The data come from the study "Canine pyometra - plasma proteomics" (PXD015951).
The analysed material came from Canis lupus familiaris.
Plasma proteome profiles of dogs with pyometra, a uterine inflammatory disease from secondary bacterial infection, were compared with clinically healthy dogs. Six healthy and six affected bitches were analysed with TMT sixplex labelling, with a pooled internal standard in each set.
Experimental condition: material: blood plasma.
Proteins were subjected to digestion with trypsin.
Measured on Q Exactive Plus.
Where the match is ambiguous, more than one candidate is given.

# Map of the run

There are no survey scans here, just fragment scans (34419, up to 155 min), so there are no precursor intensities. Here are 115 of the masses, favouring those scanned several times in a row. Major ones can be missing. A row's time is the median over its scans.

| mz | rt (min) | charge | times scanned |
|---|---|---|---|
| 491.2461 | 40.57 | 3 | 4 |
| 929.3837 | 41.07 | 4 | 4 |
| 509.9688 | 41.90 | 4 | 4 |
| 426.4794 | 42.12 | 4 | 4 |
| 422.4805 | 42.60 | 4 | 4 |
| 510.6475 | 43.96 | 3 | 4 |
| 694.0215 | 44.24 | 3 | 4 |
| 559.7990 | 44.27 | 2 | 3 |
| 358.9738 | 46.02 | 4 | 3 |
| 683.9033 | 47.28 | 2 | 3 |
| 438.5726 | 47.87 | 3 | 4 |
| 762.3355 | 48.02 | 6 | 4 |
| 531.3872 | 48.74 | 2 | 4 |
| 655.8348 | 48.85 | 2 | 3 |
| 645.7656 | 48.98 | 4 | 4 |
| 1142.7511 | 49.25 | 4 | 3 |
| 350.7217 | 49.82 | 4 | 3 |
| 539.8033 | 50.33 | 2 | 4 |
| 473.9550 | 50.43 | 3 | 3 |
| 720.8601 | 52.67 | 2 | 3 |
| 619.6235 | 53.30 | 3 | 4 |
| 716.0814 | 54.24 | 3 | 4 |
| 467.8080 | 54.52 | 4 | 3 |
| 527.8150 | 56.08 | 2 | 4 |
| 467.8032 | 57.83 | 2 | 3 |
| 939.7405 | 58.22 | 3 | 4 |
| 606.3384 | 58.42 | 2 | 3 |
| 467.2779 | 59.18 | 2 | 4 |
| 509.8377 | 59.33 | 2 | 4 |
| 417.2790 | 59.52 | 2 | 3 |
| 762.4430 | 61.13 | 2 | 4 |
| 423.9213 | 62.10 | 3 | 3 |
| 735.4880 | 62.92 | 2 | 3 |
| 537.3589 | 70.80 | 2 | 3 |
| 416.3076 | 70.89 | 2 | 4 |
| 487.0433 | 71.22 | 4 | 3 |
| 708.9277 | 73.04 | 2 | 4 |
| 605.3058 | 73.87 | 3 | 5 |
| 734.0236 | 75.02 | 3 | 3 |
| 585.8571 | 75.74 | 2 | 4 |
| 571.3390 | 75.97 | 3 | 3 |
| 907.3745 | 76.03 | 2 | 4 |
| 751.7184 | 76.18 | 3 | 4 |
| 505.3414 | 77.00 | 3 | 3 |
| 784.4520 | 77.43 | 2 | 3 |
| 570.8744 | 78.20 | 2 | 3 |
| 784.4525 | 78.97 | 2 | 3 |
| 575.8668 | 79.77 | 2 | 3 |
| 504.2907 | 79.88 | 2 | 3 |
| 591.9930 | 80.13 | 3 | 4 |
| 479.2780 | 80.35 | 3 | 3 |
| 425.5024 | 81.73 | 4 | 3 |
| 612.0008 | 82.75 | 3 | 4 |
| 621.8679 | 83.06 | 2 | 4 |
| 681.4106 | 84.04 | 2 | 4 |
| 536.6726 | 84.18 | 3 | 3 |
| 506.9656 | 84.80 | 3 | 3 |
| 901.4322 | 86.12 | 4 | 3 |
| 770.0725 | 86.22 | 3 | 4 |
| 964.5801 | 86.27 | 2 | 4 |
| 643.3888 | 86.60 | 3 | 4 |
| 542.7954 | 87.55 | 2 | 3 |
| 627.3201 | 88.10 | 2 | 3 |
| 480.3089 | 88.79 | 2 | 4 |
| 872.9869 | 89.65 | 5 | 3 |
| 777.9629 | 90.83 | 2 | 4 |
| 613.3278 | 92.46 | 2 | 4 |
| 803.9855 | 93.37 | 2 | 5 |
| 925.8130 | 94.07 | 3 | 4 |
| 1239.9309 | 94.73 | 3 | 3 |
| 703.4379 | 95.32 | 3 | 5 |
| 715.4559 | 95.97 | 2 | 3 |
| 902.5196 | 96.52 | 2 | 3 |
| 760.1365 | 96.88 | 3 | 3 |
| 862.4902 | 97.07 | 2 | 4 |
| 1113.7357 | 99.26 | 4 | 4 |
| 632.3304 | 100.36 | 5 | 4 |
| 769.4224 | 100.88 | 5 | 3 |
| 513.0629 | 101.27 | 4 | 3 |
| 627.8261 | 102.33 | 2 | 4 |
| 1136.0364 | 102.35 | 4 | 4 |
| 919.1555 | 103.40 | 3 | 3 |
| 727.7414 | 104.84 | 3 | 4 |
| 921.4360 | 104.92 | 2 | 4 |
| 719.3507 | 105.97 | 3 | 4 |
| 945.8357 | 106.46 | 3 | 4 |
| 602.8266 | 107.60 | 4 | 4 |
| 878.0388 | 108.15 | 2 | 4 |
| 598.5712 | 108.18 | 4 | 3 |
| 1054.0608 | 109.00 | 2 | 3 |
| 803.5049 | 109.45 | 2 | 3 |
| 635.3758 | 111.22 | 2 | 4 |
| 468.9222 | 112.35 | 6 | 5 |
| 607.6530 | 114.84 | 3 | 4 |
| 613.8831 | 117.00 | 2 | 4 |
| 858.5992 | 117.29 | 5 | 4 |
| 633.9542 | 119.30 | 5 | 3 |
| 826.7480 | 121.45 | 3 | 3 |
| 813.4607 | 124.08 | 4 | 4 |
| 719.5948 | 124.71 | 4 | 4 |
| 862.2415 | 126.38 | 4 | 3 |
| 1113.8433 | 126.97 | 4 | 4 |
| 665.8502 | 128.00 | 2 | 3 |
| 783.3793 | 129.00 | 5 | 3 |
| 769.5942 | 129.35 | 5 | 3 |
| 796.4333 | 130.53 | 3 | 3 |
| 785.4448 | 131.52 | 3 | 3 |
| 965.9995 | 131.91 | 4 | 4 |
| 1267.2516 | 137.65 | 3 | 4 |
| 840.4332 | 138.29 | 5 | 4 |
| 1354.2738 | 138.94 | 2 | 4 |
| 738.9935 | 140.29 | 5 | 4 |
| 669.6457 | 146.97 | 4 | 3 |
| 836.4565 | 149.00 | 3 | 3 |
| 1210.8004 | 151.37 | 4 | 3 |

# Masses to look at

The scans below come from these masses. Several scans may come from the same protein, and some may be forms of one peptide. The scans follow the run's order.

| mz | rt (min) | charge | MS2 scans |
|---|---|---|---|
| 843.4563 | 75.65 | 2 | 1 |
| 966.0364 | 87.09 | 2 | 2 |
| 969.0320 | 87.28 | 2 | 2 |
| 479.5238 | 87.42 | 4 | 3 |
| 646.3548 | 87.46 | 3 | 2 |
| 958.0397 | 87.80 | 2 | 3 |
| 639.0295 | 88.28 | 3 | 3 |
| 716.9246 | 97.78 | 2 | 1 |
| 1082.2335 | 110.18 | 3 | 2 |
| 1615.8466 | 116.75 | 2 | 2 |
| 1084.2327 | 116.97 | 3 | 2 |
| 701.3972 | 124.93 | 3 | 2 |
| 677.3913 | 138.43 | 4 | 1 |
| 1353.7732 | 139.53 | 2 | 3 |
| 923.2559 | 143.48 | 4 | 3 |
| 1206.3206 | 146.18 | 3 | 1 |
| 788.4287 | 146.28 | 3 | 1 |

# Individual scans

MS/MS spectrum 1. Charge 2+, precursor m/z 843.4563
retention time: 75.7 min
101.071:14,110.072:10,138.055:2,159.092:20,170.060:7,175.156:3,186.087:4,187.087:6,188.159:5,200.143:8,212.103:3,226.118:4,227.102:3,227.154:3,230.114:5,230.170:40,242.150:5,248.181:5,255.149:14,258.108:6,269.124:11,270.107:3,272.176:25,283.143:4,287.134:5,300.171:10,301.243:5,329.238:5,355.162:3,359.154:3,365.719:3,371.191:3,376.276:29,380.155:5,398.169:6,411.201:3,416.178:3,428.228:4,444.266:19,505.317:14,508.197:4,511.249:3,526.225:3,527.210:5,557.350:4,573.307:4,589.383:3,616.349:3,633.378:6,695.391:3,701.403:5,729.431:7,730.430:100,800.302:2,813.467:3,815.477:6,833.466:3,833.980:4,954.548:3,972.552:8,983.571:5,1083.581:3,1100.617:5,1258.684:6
Candidates, best first:
  WLQGTQELPQEK(tmt) | very high
Peak assignments: 730.430 = y4 | 230.170 = whole tag | 376.276 = y1 | 272.176 = a2 | 159.092 = Imm-W | 505.317 = y2 | 101.071 = Imm-Q | 269.124 = internal QGT-H2O | 300.171 = b2 | 972.552 = y6 | 1258.684 = y9 | 633.378 = y3 | 258.108 = internal QE | 230.114 = internal TQ | 242.150 = internal LQ | 287.134 = internal QGT | 1100.617 = y7 | 226.118 = internal PQ | 428.228 = b3 | 186.087 = internal QG | 616.349 = y3-NH3 | 411.201 = b3-NH3 | 371.191 = internal QEL | 359.154 = internal TQE | 1083.581 = y7-NH3 | 355.162 = internal PQE | 954.548 = y6-H2O | 416.178 = internal GTQE | 212.103 = internal TQ-H2O

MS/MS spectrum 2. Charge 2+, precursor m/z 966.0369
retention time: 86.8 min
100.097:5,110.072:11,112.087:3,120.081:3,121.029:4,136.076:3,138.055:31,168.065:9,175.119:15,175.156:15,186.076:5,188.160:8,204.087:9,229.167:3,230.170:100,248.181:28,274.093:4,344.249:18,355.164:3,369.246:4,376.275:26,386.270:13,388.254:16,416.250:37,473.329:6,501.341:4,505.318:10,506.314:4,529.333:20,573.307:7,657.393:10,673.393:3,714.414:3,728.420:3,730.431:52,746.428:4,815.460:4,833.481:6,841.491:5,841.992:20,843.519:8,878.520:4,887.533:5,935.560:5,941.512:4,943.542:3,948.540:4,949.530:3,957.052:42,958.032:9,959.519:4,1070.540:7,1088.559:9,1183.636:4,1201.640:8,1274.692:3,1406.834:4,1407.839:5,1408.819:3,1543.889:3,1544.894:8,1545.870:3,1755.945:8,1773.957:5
Candidates, best first: unknown

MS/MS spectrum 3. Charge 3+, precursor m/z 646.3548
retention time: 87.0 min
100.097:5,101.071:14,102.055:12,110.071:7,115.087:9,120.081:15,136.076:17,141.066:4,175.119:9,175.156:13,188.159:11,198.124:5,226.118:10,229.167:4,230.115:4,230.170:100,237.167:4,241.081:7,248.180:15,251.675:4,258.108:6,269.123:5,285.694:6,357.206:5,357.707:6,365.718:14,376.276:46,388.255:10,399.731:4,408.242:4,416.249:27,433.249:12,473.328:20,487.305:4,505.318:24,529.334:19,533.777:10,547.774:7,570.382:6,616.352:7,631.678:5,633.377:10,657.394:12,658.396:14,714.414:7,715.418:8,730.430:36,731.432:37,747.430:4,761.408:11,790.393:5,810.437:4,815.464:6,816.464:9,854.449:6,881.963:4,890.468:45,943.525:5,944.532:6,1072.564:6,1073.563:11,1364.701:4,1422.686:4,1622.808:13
Candidates, best first: unknown

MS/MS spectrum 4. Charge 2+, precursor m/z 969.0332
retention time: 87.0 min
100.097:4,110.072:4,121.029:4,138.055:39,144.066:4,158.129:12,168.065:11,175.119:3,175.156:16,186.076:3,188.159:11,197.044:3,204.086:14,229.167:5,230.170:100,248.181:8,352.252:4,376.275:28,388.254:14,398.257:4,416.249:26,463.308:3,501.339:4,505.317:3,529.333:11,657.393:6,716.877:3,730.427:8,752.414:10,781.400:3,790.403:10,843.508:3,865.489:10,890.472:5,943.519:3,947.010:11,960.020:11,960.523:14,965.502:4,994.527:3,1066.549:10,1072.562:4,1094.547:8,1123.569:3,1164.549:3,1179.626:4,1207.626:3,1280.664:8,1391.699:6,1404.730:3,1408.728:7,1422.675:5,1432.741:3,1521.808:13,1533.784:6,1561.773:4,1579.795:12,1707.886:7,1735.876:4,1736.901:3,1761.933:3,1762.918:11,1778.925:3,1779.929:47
Against scan 1, this peptide measures about 251.15 Da heavier. The peaks in common include that scan's y1, y2 and y4.
Candidates, best first:
  (tmt)-WLQGTQELPQEK(tmt) + a sodium ion in place of a proton (+21.982 Da) (site open) | high
Peak assignments: 230.170 = whole tag | 376.275 = y1 | 416.249 = b1 | 960.523 = prec-NH3^2+ | 388.254 = a1 | 1521.808 = y11 | 529.333 = b2 | 960.020 = prec-H2O^2+ | 1066.549 = a7 | 730.427 = y4 | 1280.664 = y9 | 1094.547 = b7 | 1408.728 = y10 | 657.393 = b3 | 1533.784 = a11 | 1391.699 = y10-NH3 | 1561.773 = b11 | 501.339 = a2 | 1179.626 = a8 | 505.317 = y2 | 1207.626 = b8 | 943.519 = b6 | 994.527 = y6 | 843.508 = y5 | 1432.741 = b10

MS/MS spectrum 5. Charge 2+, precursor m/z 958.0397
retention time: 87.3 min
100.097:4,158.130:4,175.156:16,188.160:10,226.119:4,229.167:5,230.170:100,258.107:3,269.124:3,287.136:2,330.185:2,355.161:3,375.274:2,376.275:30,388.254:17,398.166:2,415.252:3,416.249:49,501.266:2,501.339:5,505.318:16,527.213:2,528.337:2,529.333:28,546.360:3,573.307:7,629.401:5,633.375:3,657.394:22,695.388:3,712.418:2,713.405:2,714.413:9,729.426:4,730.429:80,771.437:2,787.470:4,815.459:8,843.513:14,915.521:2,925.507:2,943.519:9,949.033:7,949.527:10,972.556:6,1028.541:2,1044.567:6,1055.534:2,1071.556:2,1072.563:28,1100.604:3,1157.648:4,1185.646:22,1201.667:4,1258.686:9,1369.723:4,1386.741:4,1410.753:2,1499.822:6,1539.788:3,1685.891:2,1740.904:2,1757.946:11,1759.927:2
Compared with scan 1, this peptide measures about 229.17 Da heavier. Shared peaks include scan 1's y1, y2, y3, y4, y6, y7 and y9. Moved by the same mass: that scan's b2 to 529.333, b3 to 657.394.
Candidates, best first:
  (tmt)-WLQGTQELPQEK(tmt) | very high
Peak assignments: 230.170 = whole tag | 730.429 = y4 | 416.249 = b1 | 376.275 = y1 | 1072.563 = b7 | 529.333 = b2 | 1185.646 = b8 | 657.394 = b3 | 388.254 = a1 | 505.318 = y2 | 843.513 = y5 | 949.527 = prec-NH3^2+ | 943.519 = b6 | 714.413 = b4 | 1258.686 = y9 | 815.459 = b5 | 949.033 = prec-H2O^2+ | 1044.567 = a7 | 972.556 = y6 | 1499.822 = y11 | 501.339 = a2 | 629.401 = a3 | 1386.741 = y10 | 1369.723 = y10-NH3 | 1157.648 = a8 | 787.470 = a5 | 226.119 = internal PQ | 1201.667 = y8 | 633.375 = y3 | 1100.604 = y7 | 258.107 = internal QE | 355.161 = internal PQE | 269.124 = internal QGT-H2O | 1539.788 = b11 | 712.418 = y4-H2O | 925.507 = b6-H2O | 713.405 = y4-NH3 | 287.136 = internal QGT | 915.521 = a6 | 1055.534 = b7-NH3 | 1410.753 = b10

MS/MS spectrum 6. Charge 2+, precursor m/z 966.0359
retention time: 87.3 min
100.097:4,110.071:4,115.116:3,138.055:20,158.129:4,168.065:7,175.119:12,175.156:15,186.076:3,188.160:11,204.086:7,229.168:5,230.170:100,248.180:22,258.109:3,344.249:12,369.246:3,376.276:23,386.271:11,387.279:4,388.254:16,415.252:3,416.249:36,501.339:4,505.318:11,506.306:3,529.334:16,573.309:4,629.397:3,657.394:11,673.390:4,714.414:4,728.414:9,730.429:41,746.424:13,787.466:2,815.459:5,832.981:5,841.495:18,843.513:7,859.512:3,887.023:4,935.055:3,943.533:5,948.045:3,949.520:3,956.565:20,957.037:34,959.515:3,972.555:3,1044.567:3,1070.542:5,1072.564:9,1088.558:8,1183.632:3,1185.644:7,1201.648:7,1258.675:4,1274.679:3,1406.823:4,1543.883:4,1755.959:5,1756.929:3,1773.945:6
Candidates, best first: unidentified

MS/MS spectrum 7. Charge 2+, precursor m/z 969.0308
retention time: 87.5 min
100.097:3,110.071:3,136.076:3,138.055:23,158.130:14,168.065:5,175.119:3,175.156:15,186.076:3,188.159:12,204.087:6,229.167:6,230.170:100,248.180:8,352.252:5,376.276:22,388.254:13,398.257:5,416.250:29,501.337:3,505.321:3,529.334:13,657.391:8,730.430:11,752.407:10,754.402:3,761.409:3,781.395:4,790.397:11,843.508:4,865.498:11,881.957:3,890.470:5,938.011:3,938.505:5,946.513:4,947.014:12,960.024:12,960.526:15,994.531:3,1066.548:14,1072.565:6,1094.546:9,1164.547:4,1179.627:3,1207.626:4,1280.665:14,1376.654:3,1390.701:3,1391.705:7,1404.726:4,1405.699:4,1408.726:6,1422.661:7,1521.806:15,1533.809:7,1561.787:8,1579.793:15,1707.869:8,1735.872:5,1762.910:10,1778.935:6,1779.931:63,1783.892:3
Same precursor as scan 4. Recurring here: that scan's y1, y2, y4, y5, y6, y9, y10 and y11.
Candidates, best first:
  (tmt)-WLQGTQELPQEK(tmt) + a sodium ion in place of a proton (+21.982 Da) (site open) | high
Peak assignments: 230.170 = whole tag | 416.250 = b1 | 376.276 = y1 | 1521.806 = y11 | 960.526 = prec-H2O^2+ M+1 | 1280.665 = y9 | 1066.548 = a7 | 388.254 = a1 | 529.334 = b2 | 960.024 = prec-H2O^2+ | 730.430 = y4 | 752.407 = y11-H2O^2+ | 1094.546 = b7 | 1561.787 = b11 | 657.391 = b3 | 1391.705 = y10-NH3 | 1408.726 = y10 | 843.508 = y5 | 1207.626 = b8 | 505.321 = y2 | 1179.627 = a8 | 994.531 = y6 | 761.409 = y11^2+ | 501.337 = a2

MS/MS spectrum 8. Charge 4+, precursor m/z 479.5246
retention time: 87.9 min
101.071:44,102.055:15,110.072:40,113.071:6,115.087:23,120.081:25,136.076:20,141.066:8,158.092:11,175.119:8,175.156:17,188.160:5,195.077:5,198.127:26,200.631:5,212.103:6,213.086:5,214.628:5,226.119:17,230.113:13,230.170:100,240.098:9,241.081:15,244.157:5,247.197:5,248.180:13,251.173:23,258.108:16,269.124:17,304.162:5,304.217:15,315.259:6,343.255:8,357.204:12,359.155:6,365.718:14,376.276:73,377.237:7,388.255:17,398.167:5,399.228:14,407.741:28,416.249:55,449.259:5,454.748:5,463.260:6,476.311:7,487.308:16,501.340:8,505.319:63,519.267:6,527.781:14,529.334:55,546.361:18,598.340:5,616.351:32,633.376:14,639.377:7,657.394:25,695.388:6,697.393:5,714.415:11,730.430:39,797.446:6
The same neutral mass as scan 5, at another charge. Recurring here: scan 5's b1, b2, b3, b4, y1, y2, y3 and y4.
Candidates, best first:
  (tmt)-WLQGTQELPQEK(tmt) | very high
Peak assignments: 230.170 = whole tag | 376.276 = y1 | 505.319 = y2 | 529.334 = b2 | 416.249 = b1 | 101.071 = Imm-Q | 730.430 = y4 | 616.351 = y3-NH3 | 657.394 = b3 | 388.255 = a1 | 226.119 = internal PQ | 487.308 = y2-H2O | 258.108 = internal QE | 102.055 = Imm-E | 633.376 = y3 | 365.718 = y4^2+ | 230.113 = internal TQ | 357.204 = y4-NH3^2+ | 714.415 = b4 | 240.098 = internal QE-H2O | 501.340 = a2 | 639.377 = b3-H2O | 212.103 = internal TQ-H2O | 359.155 = internal TQE | 797.446 = b5-H2O | 244.157 = y2-H2O^2+ | 697.393 = b4-NH3

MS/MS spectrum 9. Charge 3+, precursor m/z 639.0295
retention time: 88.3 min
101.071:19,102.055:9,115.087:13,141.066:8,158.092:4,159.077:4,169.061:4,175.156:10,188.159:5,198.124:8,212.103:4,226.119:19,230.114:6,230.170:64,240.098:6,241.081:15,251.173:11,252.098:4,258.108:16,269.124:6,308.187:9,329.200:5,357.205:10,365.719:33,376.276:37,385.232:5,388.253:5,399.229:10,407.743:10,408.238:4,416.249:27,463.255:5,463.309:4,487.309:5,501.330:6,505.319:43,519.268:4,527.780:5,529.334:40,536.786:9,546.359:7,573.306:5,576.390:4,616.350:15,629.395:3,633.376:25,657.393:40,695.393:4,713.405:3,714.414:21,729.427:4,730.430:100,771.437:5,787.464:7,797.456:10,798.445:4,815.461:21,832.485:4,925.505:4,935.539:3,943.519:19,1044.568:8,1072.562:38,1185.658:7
The same neutral mass as scan 5, at another charge. Shared peaks include that scan's b4, b5, b6, b7, y1, y2, y3 and y4.
Candidates, best first:
  (tmt)-WLQGTQELPQEK(tmt) | very high
Peak assignments: 730.430 = y4 | 230.170 = whole tag | 505.319 = y2 | 657.393 = b3 | 529.334 = b2 | 1072.562 = b7 | 376.276 = y1 | 365.719 = y4^2+ | 416.249 = b1 | 633.376 = y3 | 815.461 = b5 | 714.414 = b4 | 226.119 = internal PQ | 943.519 = b6 | 101.071 = Imm-Q | 258.108 = internal QE | 616.350 = y3-NH3 | 797.456 = b5-H2O | 357.205 = y4-NH3^2+ | 102.055 = Imm-E | 308.187 = y3-H2O^2+ | 198.124 = internal PQ-CO | 1044.568 = a7 | 141.066 = internal GT-H2O | 787.464 = a5 | 230.114 = internal TQ | 240.098 = internal QE-H2O | 388.253 = a1 | 487.309 = y2-H2O | 212.103 = internal TQ-H2O | 925.505 = b6-H2O | 159.077 = internal GT | 629.395 = a3 | 713.405 = y4-NH3

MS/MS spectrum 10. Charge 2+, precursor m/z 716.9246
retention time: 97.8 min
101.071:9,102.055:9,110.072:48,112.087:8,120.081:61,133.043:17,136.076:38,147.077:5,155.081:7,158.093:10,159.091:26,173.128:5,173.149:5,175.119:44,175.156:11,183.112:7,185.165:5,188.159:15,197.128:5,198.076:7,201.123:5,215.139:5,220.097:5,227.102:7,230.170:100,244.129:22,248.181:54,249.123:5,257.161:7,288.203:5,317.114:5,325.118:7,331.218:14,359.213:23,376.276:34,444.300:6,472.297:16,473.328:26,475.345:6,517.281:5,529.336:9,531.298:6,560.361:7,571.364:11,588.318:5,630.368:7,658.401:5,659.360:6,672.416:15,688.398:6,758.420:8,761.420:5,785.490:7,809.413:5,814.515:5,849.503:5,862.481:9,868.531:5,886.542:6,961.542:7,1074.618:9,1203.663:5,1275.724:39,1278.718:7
Candidates, best first:
  (tmt)-ELVTLTC(cam)LVR | very high
Peak assignments: 230.170 = whole tag | 175.119 = y1 | 359.213 = b1 | 133.043 = Imm-C(cam) | 472.297 = b2 | 672.416 = b4 | 331.218 = a1 | 571.364 = b3 | 158.093 = y1-NH3 | 862.481 = y7 | 102.055 = Imm-E | 112.087 = Imm-R-NH3 | 961.542 = y8 | 785.490 = b5 | 257.161 = y2-NH3 | 886.542 = b6 | 444.300 = a2 | 868.531 = b6-H2O

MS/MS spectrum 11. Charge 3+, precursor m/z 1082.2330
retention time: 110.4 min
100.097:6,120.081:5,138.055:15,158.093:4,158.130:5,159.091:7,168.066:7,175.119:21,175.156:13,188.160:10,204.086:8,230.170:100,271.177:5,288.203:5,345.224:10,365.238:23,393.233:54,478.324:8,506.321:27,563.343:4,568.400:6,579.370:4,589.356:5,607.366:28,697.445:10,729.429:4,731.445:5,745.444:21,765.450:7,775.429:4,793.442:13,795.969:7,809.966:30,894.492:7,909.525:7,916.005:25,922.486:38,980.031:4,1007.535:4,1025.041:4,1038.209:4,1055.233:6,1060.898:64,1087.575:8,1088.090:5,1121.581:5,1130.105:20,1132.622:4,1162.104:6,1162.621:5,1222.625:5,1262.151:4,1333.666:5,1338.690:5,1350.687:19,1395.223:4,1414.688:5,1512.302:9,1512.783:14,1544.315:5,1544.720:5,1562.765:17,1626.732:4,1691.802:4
Candidates, best first:
  (tmt)-YLTWEPLK(tmt)EPDQTNM(ox)FAVTSMLR | moderate
  (tmt)-YLTWEPLK(tmt)EPDQTNMFAVTSM(ox)LR | very low
Localization is not certain.
Peak assignments (top candidate): 230.170 = whole tag | 1060.898 = prec-CH4SO^3+ | 393.233 = b1 | 922.486 = b5 | 809.966 = b9^2+ | 607.366 = b3 | 506.321 = b2 | 916.005 = b11^2+ | 365.238 = a1 | 175.119 = y1 | 745.444 = b8^2+ | 1130.105 = y18-CH4SO^2+ | 1350.687 = y12-CH4SO | 1562.765 = y14-CH4SO | 793.442 = b4 | 697.445 = internal EPLK(tmt) | 1087.575 = b14^2+ | 478.324 = a2 | 894.492 = a5 | 765.450 = a4 | 909.525 = internal PLK(tmt)EPD | 159.091 = Imm-W | 1162.104 = y18^2+ | 568.400 = internal PLK(tmt) | 1121.581 = y10-CH4SO | 589.356 = b3-H2O | 1222.625 = y11-CH4SO | 288.203 = y2 | 120.081 = Imm-F | 271.177 = y2-NH3 | 1414.688 = y12 | 775.429 = b4-H2O | 1007.535 = y9-CH4SO | 158.093 = y1-NH3 | 579.370 = a3 | 1132.622 = b7 | 1691.802 = y15-CH4SO | 980.031 = b12^2+

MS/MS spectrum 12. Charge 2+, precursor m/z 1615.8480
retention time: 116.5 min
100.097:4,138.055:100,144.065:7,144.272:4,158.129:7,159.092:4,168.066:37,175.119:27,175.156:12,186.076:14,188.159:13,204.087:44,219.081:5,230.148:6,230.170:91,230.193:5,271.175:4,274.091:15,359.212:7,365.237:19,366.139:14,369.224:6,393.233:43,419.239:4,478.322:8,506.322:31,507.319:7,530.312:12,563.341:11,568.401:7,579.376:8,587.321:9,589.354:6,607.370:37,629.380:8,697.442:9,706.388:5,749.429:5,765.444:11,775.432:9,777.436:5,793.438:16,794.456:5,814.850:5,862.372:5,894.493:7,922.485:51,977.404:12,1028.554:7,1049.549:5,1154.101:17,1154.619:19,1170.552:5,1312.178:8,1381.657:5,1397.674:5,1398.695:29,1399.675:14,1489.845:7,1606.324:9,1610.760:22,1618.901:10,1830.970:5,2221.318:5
Candidates, best first:
  (tmt)-YLTWEPLK(tmt)EPDQTNMFAVTSMLR isolated at M+2 | very high
Peak assignments: 230.170 = whole tag | 922.485 = b5 | 393.233 = b1 | 607.370 = b3 | 506.322 = b2 | 1398.695 = y12 | 175.119 = y1 | 1610.760 = y14 | 365.237 = a1 | 1154.101 = y18^2+ | 793.438 = b4 | 765.444 = a4 | 1618.901 = b9 | 697.442 = internal EPLK(tmt) | 775.432 = b4-H2O | 1606.324 = prec-NH3^2+ | 579.376 = a3 | 478.322 = a2 | 568.401 = internal PLK(tmt) | 894.493 = a5 | 589.354 = b3-H2O | 1381.657 = y12-NH3 | 777.436 = y7 | 1830.970 = b11 | 706.388 = y6 | 271.175 = y2-NH3 | 159.092 = Imm-W | 419.239 = y3

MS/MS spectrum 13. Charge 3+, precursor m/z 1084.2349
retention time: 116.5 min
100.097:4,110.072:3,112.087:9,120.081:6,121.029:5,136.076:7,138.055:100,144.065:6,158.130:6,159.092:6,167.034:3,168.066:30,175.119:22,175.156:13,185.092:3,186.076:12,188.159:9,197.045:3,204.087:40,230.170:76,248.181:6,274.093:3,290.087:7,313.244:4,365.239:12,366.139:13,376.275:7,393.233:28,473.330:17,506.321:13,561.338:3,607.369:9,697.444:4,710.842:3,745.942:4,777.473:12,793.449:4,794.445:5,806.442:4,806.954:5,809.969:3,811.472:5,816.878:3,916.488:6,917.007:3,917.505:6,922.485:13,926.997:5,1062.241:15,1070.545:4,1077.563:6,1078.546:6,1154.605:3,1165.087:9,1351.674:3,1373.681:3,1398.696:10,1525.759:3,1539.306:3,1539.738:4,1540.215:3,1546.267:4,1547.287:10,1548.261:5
Candidates, best first:
  (tmt)-YLTWEPLK(tmt)EPDQTNMFAVTSMLR and a sodium ion in place of a proton (+21.982 Da), position not fixed by the fragments | low
Peak assignments: 230.170 = whole tag | 393.233 = b1 | 175.119 = y1 | 506.321 = b2 | 922.485 = b5 | 365.239 = a1 | 1398.696 = y12 | 112.087 = Imm-R-NH3 | 607.369 = b3 | 1165.087 = y18^2+ | 136.076 = Imm-Y | 159.092 = Imm-W | 1078.546 = prec-NH3^3+ | 120.081 = Imm-F | 926.997 = b11^2+ | 793.449 = b4 | 697.444 = internal EPLK(tmt) | 809.969 = b9^2+ | 816.878 = y14^2+

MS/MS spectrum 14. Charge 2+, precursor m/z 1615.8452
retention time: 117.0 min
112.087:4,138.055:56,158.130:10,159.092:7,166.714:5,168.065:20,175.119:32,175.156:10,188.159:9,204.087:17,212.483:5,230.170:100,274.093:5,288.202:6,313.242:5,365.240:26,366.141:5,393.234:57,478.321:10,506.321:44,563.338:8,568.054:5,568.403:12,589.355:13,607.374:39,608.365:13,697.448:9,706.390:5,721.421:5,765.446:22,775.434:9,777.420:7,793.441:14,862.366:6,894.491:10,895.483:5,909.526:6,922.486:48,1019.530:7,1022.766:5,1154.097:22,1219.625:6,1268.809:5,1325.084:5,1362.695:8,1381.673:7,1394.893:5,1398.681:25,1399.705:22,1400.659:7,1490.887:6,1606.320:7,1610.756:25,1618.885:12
Candidates, best first:
  (tmt)-YLTWEPLK(tmt)EPDQTNMFAVTSMLR isolated at M+2 | very high
Peak assignments: 230.170 = whole tag | 393.234 = b1 | 922.486 = b5 | 506.321 = b2 | 607.374 = b3 | 175.119 = y1 | 365.240 = a1 | 1610.756 = y14 | 1398.681 = y12 | 765.446 = a4 | 1154.097 = y18^2+ | 793.441 = b4 | 589.355 = b3-H2O | 568.403 = internal PLK(tmt) | 478.321 = a2 | 894.491 = a5 | 775.434 = b4-H2O | 1019.530 = b6 | 159.092 = Imm-W | 777.420 = y7 | 1606.320 = prec-NH3^2+ | 1381.673 = y12-NH3 | 288.202 = y2 | 909.526 = internal PLK(tmt)EPD | 706.390 = y6 | 112.087 = Imm-R-NH3

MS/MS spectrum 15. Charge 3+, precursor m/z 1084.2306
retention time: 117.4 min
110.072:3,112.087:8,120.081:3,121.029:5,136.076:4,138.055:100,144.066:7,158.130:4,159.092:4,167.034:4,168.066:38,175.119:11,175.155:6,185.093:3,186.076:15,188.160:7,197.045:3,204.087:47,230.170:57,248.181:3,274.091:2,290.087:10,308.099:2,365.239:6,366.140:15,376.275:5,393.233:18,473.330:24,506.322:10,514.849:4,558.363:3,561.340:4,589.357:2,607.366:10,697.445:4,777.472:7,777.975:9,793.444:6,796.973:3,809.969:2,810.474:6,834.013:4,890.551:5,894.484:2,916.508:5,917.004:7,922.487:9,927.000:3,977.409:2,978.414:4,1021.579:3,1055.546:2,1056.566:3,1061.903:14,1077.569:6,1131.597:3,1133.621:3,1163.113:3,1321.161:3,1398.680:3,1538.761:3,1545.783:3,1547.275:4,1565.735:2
Candidates, best first:
  (tmt)-YLTWEPLK(tmt)EPDQTNMFAVTSMLR and a sodium ion in place of a proton (+21.982 Da), position not fixed by the fragments | low
Peak assignments: 230.170 = whole tag | 393.233 = b1 | 175.119 = y1 | 607.366 = b3 | 506.322 = b2 | 922.487 = b5 | 112.087 = Imm-R-NH3 | 365.239 = a1 | 793.444 = b4 | 136.076 = Imm-Y | 159.092 = Imm-W | 1398.680 = y12 | 927.000 = b11^2+ | 120.081 = Imm-F | 1538.761 = b22^2+ | 1055.546 = y9 | 589.357 = b3-H2O | 809.969 = b9^2+

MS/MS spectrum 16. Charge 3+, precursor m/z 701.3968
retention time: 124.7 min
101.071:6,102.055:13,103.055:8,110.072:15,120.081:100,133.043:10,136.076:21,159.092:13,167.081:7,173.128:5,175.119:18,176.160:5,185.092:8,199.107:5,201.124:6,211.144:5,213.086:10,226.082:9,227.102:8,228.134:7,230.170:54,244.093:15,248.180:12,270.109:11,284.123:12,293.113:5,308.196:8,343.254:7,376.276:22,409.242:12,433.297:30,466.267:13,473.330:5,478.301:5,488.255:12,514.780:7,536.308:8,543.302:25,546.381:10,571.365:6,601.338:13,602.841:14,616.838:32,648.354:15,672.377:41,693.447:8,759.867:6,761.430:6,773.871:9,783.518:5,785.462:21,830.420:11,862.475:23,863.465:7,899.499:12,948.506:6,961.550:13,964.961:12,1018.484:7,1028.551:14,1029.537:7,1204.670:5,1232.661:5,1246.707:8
Against scan 10, this peptide measures about 669.33 Da heavier. Recurring here: scan 10's y1, y7 and y8. Shifted by that mass: that scan's b1 to 1028.551 (b7 here).
Candidates, best first:
  (tmt)-EELALNELVTLTC(cam)LVR | very high
Peak assignments: 230.170 = whole tag | 672.377 = b4 | 862.475 = y7 | 785.462 = b5 | 175.119 = y1 | 648.354 = y5 | 1028.551 = b7 | 102.055 = Imm-E | 601.338 = b3 | 961.550 = y8 | 899.499 = b6 | 488.255 = b2 | 133.043 = Imm-C(cam) | 761.430 = y6

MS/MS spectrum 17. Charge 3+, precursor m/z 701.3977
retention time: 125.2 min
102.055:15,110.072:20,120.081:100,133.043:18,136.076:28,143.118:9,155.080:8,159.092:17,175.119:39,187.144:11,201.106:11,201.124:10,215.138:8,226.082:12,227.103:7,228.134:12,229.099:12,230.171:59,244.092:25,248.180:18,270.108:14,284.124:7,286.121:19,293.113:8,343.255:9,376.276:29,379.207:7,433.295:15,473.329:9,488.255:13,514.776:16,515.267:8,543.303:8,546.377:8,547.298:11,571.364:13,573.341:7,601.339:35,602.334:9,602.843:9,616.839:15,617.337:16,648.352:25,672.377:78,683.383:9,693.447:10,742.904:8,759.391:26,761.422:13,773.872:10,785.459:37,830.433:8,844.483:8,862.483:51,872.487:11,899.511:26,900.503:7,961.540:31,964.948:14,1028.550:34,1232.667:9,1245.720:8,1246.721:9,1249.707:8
Same precursor as scan 16. Shared peaks include that scan's b5, b6, b7, y1, y5, y6, y7 and y8.
Candidates, best first:
  (tmt)-EELALNELVTLTC(cam)LVR | very high
Peak assignments: 672.377 = b4 | 230.171 = whole tag | 862.483 = y7 | 175.119 = y1 | 785.459 = b5 | 601.339 = b3 | 1028.550 = b7 | 961.540 = y8 | 899.511 = b6 | 648.352 = y5 | 133.043 = Imm-C(cam) | 102.055 = Imm-E | 761.422 = y6 | 488.255 = b2 | 547.298 = y4 | 872.487 = y15^2+ | 602.334 = y10^2+ | 844.483 = y7-H2O | 742.904 = y13-NH3^2+ | 573.341 = a3

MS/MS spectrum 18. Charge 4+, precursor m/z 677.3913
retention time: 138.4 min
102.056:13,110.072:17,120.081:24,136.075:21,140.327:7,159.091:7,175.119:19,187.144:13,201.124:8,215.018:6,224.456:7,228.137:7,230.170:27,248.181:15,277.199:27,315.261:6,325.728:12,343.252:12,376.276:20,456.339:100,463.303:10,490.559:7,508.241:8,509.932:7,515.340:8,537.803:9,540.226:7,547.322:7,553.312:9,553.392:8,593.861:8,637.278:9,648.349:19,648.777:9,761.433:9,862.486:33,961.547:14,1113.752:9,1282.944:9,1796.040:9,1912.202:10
Against scan 17, the neutral mass is about 604.36 Da heavier. Shared peaks include that scan's y1, y5, y6, y7 and y8.
Candidates, best first:
  (tmt)-LLPPPSEELALNELVTLTC(cam)LVR | high
Peak assignments: 456.339 = b2 | 862.486 = y7 | 230.170 = whole tag | 648.349 = y5 | 175.119 = y1 | 961.547 = y8 | 102.056 = Imm-E | 343.252 = b1 | 637.278 = internal PPPSEE | 761.433 = y6 | 553.392 = b3 | 508.241 = internal PPPSE | 540.226 = internal PPSEE | 315.261 = a1

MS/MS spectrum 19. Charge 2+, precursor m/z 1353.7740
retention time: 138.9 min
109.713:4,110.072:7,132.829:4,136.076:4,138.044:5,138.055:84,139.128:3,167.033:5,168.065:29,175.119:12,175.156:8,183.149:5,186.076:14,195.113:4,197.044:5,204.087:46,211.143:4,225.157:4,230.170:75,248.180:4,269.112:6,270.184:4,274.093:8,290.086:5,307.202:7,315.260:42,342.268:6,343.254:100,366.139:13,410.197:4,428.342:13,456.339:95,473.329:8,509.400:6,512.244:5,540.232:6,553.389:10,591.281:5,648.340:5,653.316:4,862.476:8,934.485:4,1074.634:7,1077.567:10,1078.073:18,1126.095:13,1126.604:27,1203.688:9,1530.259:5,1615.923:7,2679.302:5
Same neutral mass as scan 18, in a different charge state and at about the same time. The peaks in common include scan 18's b1, b2, b3, y1, y5 and y7.
Candidates, best first:
  (tmt)-LLPPPSEELALNELVTLTC(cam)LVR | high
Peak assignments: 343.254 = b1 | 456.339 = b2 | 230.170 = whole tag | 315.260 = a1 | 1126.604 = y20^2+ M+1 | 1078.073 = y19^2+ M+1 | 428.342 = a2 | 1126.095 = y20^2+ | 175.119 = y1 | 1077.567 = y19^2+ | 553.389 = b3 | 1203.688 = y10 | 862.476 = y7 | 1074.634 = y9 | 540.232 = internal PPSEE | 183.149 = internal LP-CO | 648.340 = y5 | 211.143 = internal LP | 195.113 = internal PP | 653.316 = internal PPSEEL

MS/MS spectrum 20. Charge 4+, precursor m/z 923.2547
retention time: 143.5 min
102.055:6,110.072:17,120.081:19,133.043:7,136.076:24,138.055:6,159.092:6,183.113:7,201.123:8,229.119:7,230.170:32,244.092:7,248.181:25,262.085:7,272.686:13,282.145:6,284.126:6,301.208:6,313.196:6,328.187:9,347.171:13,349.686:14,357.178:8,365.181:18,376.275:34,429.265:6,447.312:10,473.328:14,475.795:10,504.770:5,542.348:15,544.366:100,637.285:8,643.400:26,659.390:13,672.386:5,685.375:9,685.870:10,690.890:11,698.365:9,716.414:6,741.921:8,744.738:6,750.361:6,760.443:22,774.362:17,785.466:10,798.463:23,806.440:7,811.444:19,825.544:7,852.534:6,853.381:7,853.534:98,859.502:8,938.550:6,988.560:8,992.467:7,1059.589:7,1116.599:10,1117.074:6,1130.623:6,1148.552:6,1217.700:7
Candidates, best first:
  (tmt)-TTEHIPPQVHLLPPPSEELALNELVTLTC(cam)LV | low
Peak assignments: 230.170 = whole tag | 798.463 = b12^2+ | 811.444 = b5 | 110.072 = Imm-H | 349.686 = b4^2+ | 1116.599 = b18^2+ | 698.365 = b4 | 685.375 = b10^2+ | 741.921 = b11^2+ | 133.043 = Imm-C(cam) | 102.055 = Imm-E | 744.738 = b18^3+

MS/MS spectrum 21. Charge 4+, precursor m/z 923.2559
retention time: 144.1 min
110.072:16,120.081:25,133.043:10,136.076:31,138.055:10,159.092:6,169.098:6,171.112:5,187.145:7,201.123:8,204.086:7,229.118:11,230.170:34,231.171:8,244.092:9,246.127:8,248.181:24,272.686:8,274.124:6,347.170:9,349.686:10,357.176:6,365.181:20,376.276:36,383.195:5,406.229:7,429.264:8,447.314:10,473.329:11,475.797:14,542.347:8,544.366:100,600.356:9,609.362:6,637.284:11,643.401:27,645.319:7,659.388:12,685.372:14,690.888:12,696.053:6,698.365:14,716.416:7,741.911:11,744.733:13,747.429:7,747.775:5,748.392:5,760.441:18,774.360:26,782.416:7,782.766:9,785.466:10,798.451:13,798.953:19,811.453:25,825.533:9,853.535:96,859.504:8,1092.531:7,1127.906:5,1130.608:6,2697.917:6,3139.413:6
Candidates, best first:
  (tmt)-TTEHIPPQVHLLPPPSEELALNELVTLTC(cam)LV | high
Peak assignments: 230.170 = whole tag | 811.453 = b5 | 798.953 = b12^2+ M+1 | 110.072 = Imm-H | 685.372 = b10^2+ | 698.365 = b4 | 798.451 = b12^2+ | 744.733 = b18^3+ | 741.911 = b11^2+ | 133.043 = Imm-C(cam) | 349.686 = b4^2+ | 231.171 = y2 | 406.229 = b5^2+ | 782.416 = b19^3+

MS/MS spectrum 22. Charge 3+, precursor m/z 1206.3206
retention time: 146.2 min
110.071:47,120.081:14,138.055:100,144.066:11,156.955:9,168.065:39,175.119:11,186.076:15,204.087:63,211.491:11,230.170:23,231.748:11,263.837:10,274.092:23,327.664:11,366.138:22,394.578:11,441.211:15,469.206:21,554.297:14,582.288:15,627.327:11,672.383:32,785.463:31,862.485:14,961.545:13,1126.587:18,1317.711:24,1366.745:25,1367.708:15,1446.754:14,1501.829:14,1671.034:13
Against scan 18, the neutral mass is about 910.40 Da heavier. Shared peaks include that scan's y1, y7 and y8. Moved by the same mass: scan 18's b2 to 1366.745 (b12 here).
Candidates, best first:
  TTEHIPPQVHLLPPPSEELALNELVTLTC(cam)LVR | high
Peak assignments: 110.071 = Imm-H | 672.383 = internal PPQVHL | 1366.745 = b12 | 1317.711 = y11 | 469.206 = b4 | 582.288 = b5 | 441.211 = a4 | 1501.829 = y13 | 862.485 = y7 | 1446.754 = b13-NH3 | 961.545 = y8 | 627.327 = b11^2+ | 175.119 = y1

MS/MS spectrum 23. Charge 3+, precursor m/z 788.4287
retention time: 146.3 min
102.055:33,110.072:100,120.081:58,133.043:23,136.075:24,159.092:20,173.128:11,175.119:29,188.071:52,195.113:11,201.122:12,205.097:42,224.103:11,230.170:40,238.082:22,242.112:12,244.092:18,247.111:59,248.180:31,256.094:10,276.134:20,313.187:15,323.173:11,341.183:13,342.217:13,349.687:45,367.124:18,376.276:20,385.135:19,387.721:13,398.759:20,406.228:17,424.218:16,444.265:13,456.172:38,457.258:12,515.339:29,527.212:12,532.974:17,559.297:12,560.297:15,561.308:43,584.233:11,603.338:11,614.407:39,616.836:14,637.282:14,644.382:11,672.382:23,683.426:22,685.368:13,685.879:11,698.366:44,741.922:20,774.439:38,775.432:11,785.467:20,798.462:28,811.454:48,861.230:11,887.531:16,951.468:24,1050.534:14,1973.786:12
Candidates, best first:
  (tmt)-TTEHIPPQVHLLPPPSEEL | low
Peak assignments: 110.072 = Imm-H | 811.454 = b5 | 349.687 = b4^2+ | 698.366 = b4 | 561.308 = b3 | 230.170 = whole tag | 102.055 = Imm-E | 798.462 = b12^2+ | 672.382 = internal PPQVHL | 741.922 = b11^2+ | 406.228 = b5^2+ | 616.836 = b9^2+ | 637.282 = internal PPPSEE | 685.368 = b10^2+ | 559.297 = internal PPQVH | 323.173 = internal PPQ

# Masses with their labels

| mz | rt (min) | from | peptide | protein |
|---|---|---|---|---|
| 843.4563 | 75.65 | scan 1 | WLQGTQELPQEK(tmt) | Ig-like domain-containing protein (A0A8C0Q611) |
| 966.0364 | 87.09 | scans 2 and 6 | unlabelled | - |
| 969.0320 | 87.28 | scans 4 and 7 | (tmt)-WLQGTQELPQEK(tmt) + a sodium ion in place of a proton (+21.982 Da) (site open) | Ig-like domain-containing protein (A0A8C0Q611) |
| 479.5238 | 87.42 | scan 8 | (tmt)-WLQGTQELPQEK(tmt) | Ig-like domain-containing protein (A0A8C0Q611) |
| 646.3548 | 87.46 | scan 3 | unlabelled | - |
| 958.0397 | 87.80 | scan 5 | (tmt)-WLQGTQELPQEK(tmt) | Ig-like domain-containing protein (A0A8C0Q611) |
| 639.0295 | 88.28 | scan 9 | (tmt)-WLQGTQELPQEK(tmt) | Ig-like domain-containing protein (A0A8C0Q611) |
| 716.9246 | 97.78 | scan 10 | (tmt)-ELVTLTC(cam)LVR | Ig-like domain-containing protein (A0A8C0Q611) |
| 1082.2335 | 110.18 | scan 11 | (tmt)-YLTWEPLK(tmt)EPDQTNM(ox)FAVTSMLR (site uncertain) | Ig-like domain-containing protein (A0A8C0Q611) |
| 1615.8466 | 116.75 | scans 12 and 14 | (tmt)-YLTWEPLK(tmt)EPDQTNMFAVTSMLR isolated at M+2 | Ig-like domain-containing protein (A0A8C0Q611) |
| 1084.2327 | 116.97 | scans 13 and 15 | (tmt)-YLTWEPLK(tmt)EPDQTNMFAVTSMLR, carrying a sodium ion in place of a proton (+21.982 Da) at an undetermined site (only a guess) | Ig-like domain-containing protein (A0A8C0Q611), if the peptide is right |
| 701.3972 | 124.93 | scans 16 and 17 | (tmt)-EELALNELVTLTC(cam)LVR | Ig-like domain-containing protein (A0A8C0Q611) |
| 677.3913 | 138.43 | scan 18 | (tmt)-LLPPPSEELALNELVTLTC(cam)LVR | Ig-like domain-containing protein (A0A8C0Q611) |
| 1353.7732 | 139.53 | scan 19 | (tmt)-LLPPPSEELALNELVTLTC(cam)LVR | Ig-like domain-containing protein (A0A8C0Q611) |
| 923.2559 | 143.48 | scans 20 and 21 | (tmt)-TTEHIPPQVHLLPPPSEELALNELVTLTC(cam)LV | Ig-like domain-containing protein (A0A8C0Q611) |
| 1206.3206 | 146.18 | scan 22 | TTEHIPPQVHLLPPPSEELALNELVTLTC(cam)LVR | Ig-like domain-containing protein (A0A8C0Q611) |
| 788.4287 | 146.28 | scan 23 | (tmt)-TTEHIPPQVHLLPPPSEEL (only a guess) | Ig-like domain-containing protein (A0A8C0Q611), if the peptide is right |

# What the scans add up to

- Scans 1, 4, 5, 7, 8, 9, 10, 11, 12, 14, 16, 17, 18, 19, 21 and 22: 7 peptides of Ig-like domain-containing protein (A0A8C0Q611). These scans cover residues 322-353 and 364-398 of its 452 residues. Scans 13, 15, 20 and 23 may belong here too.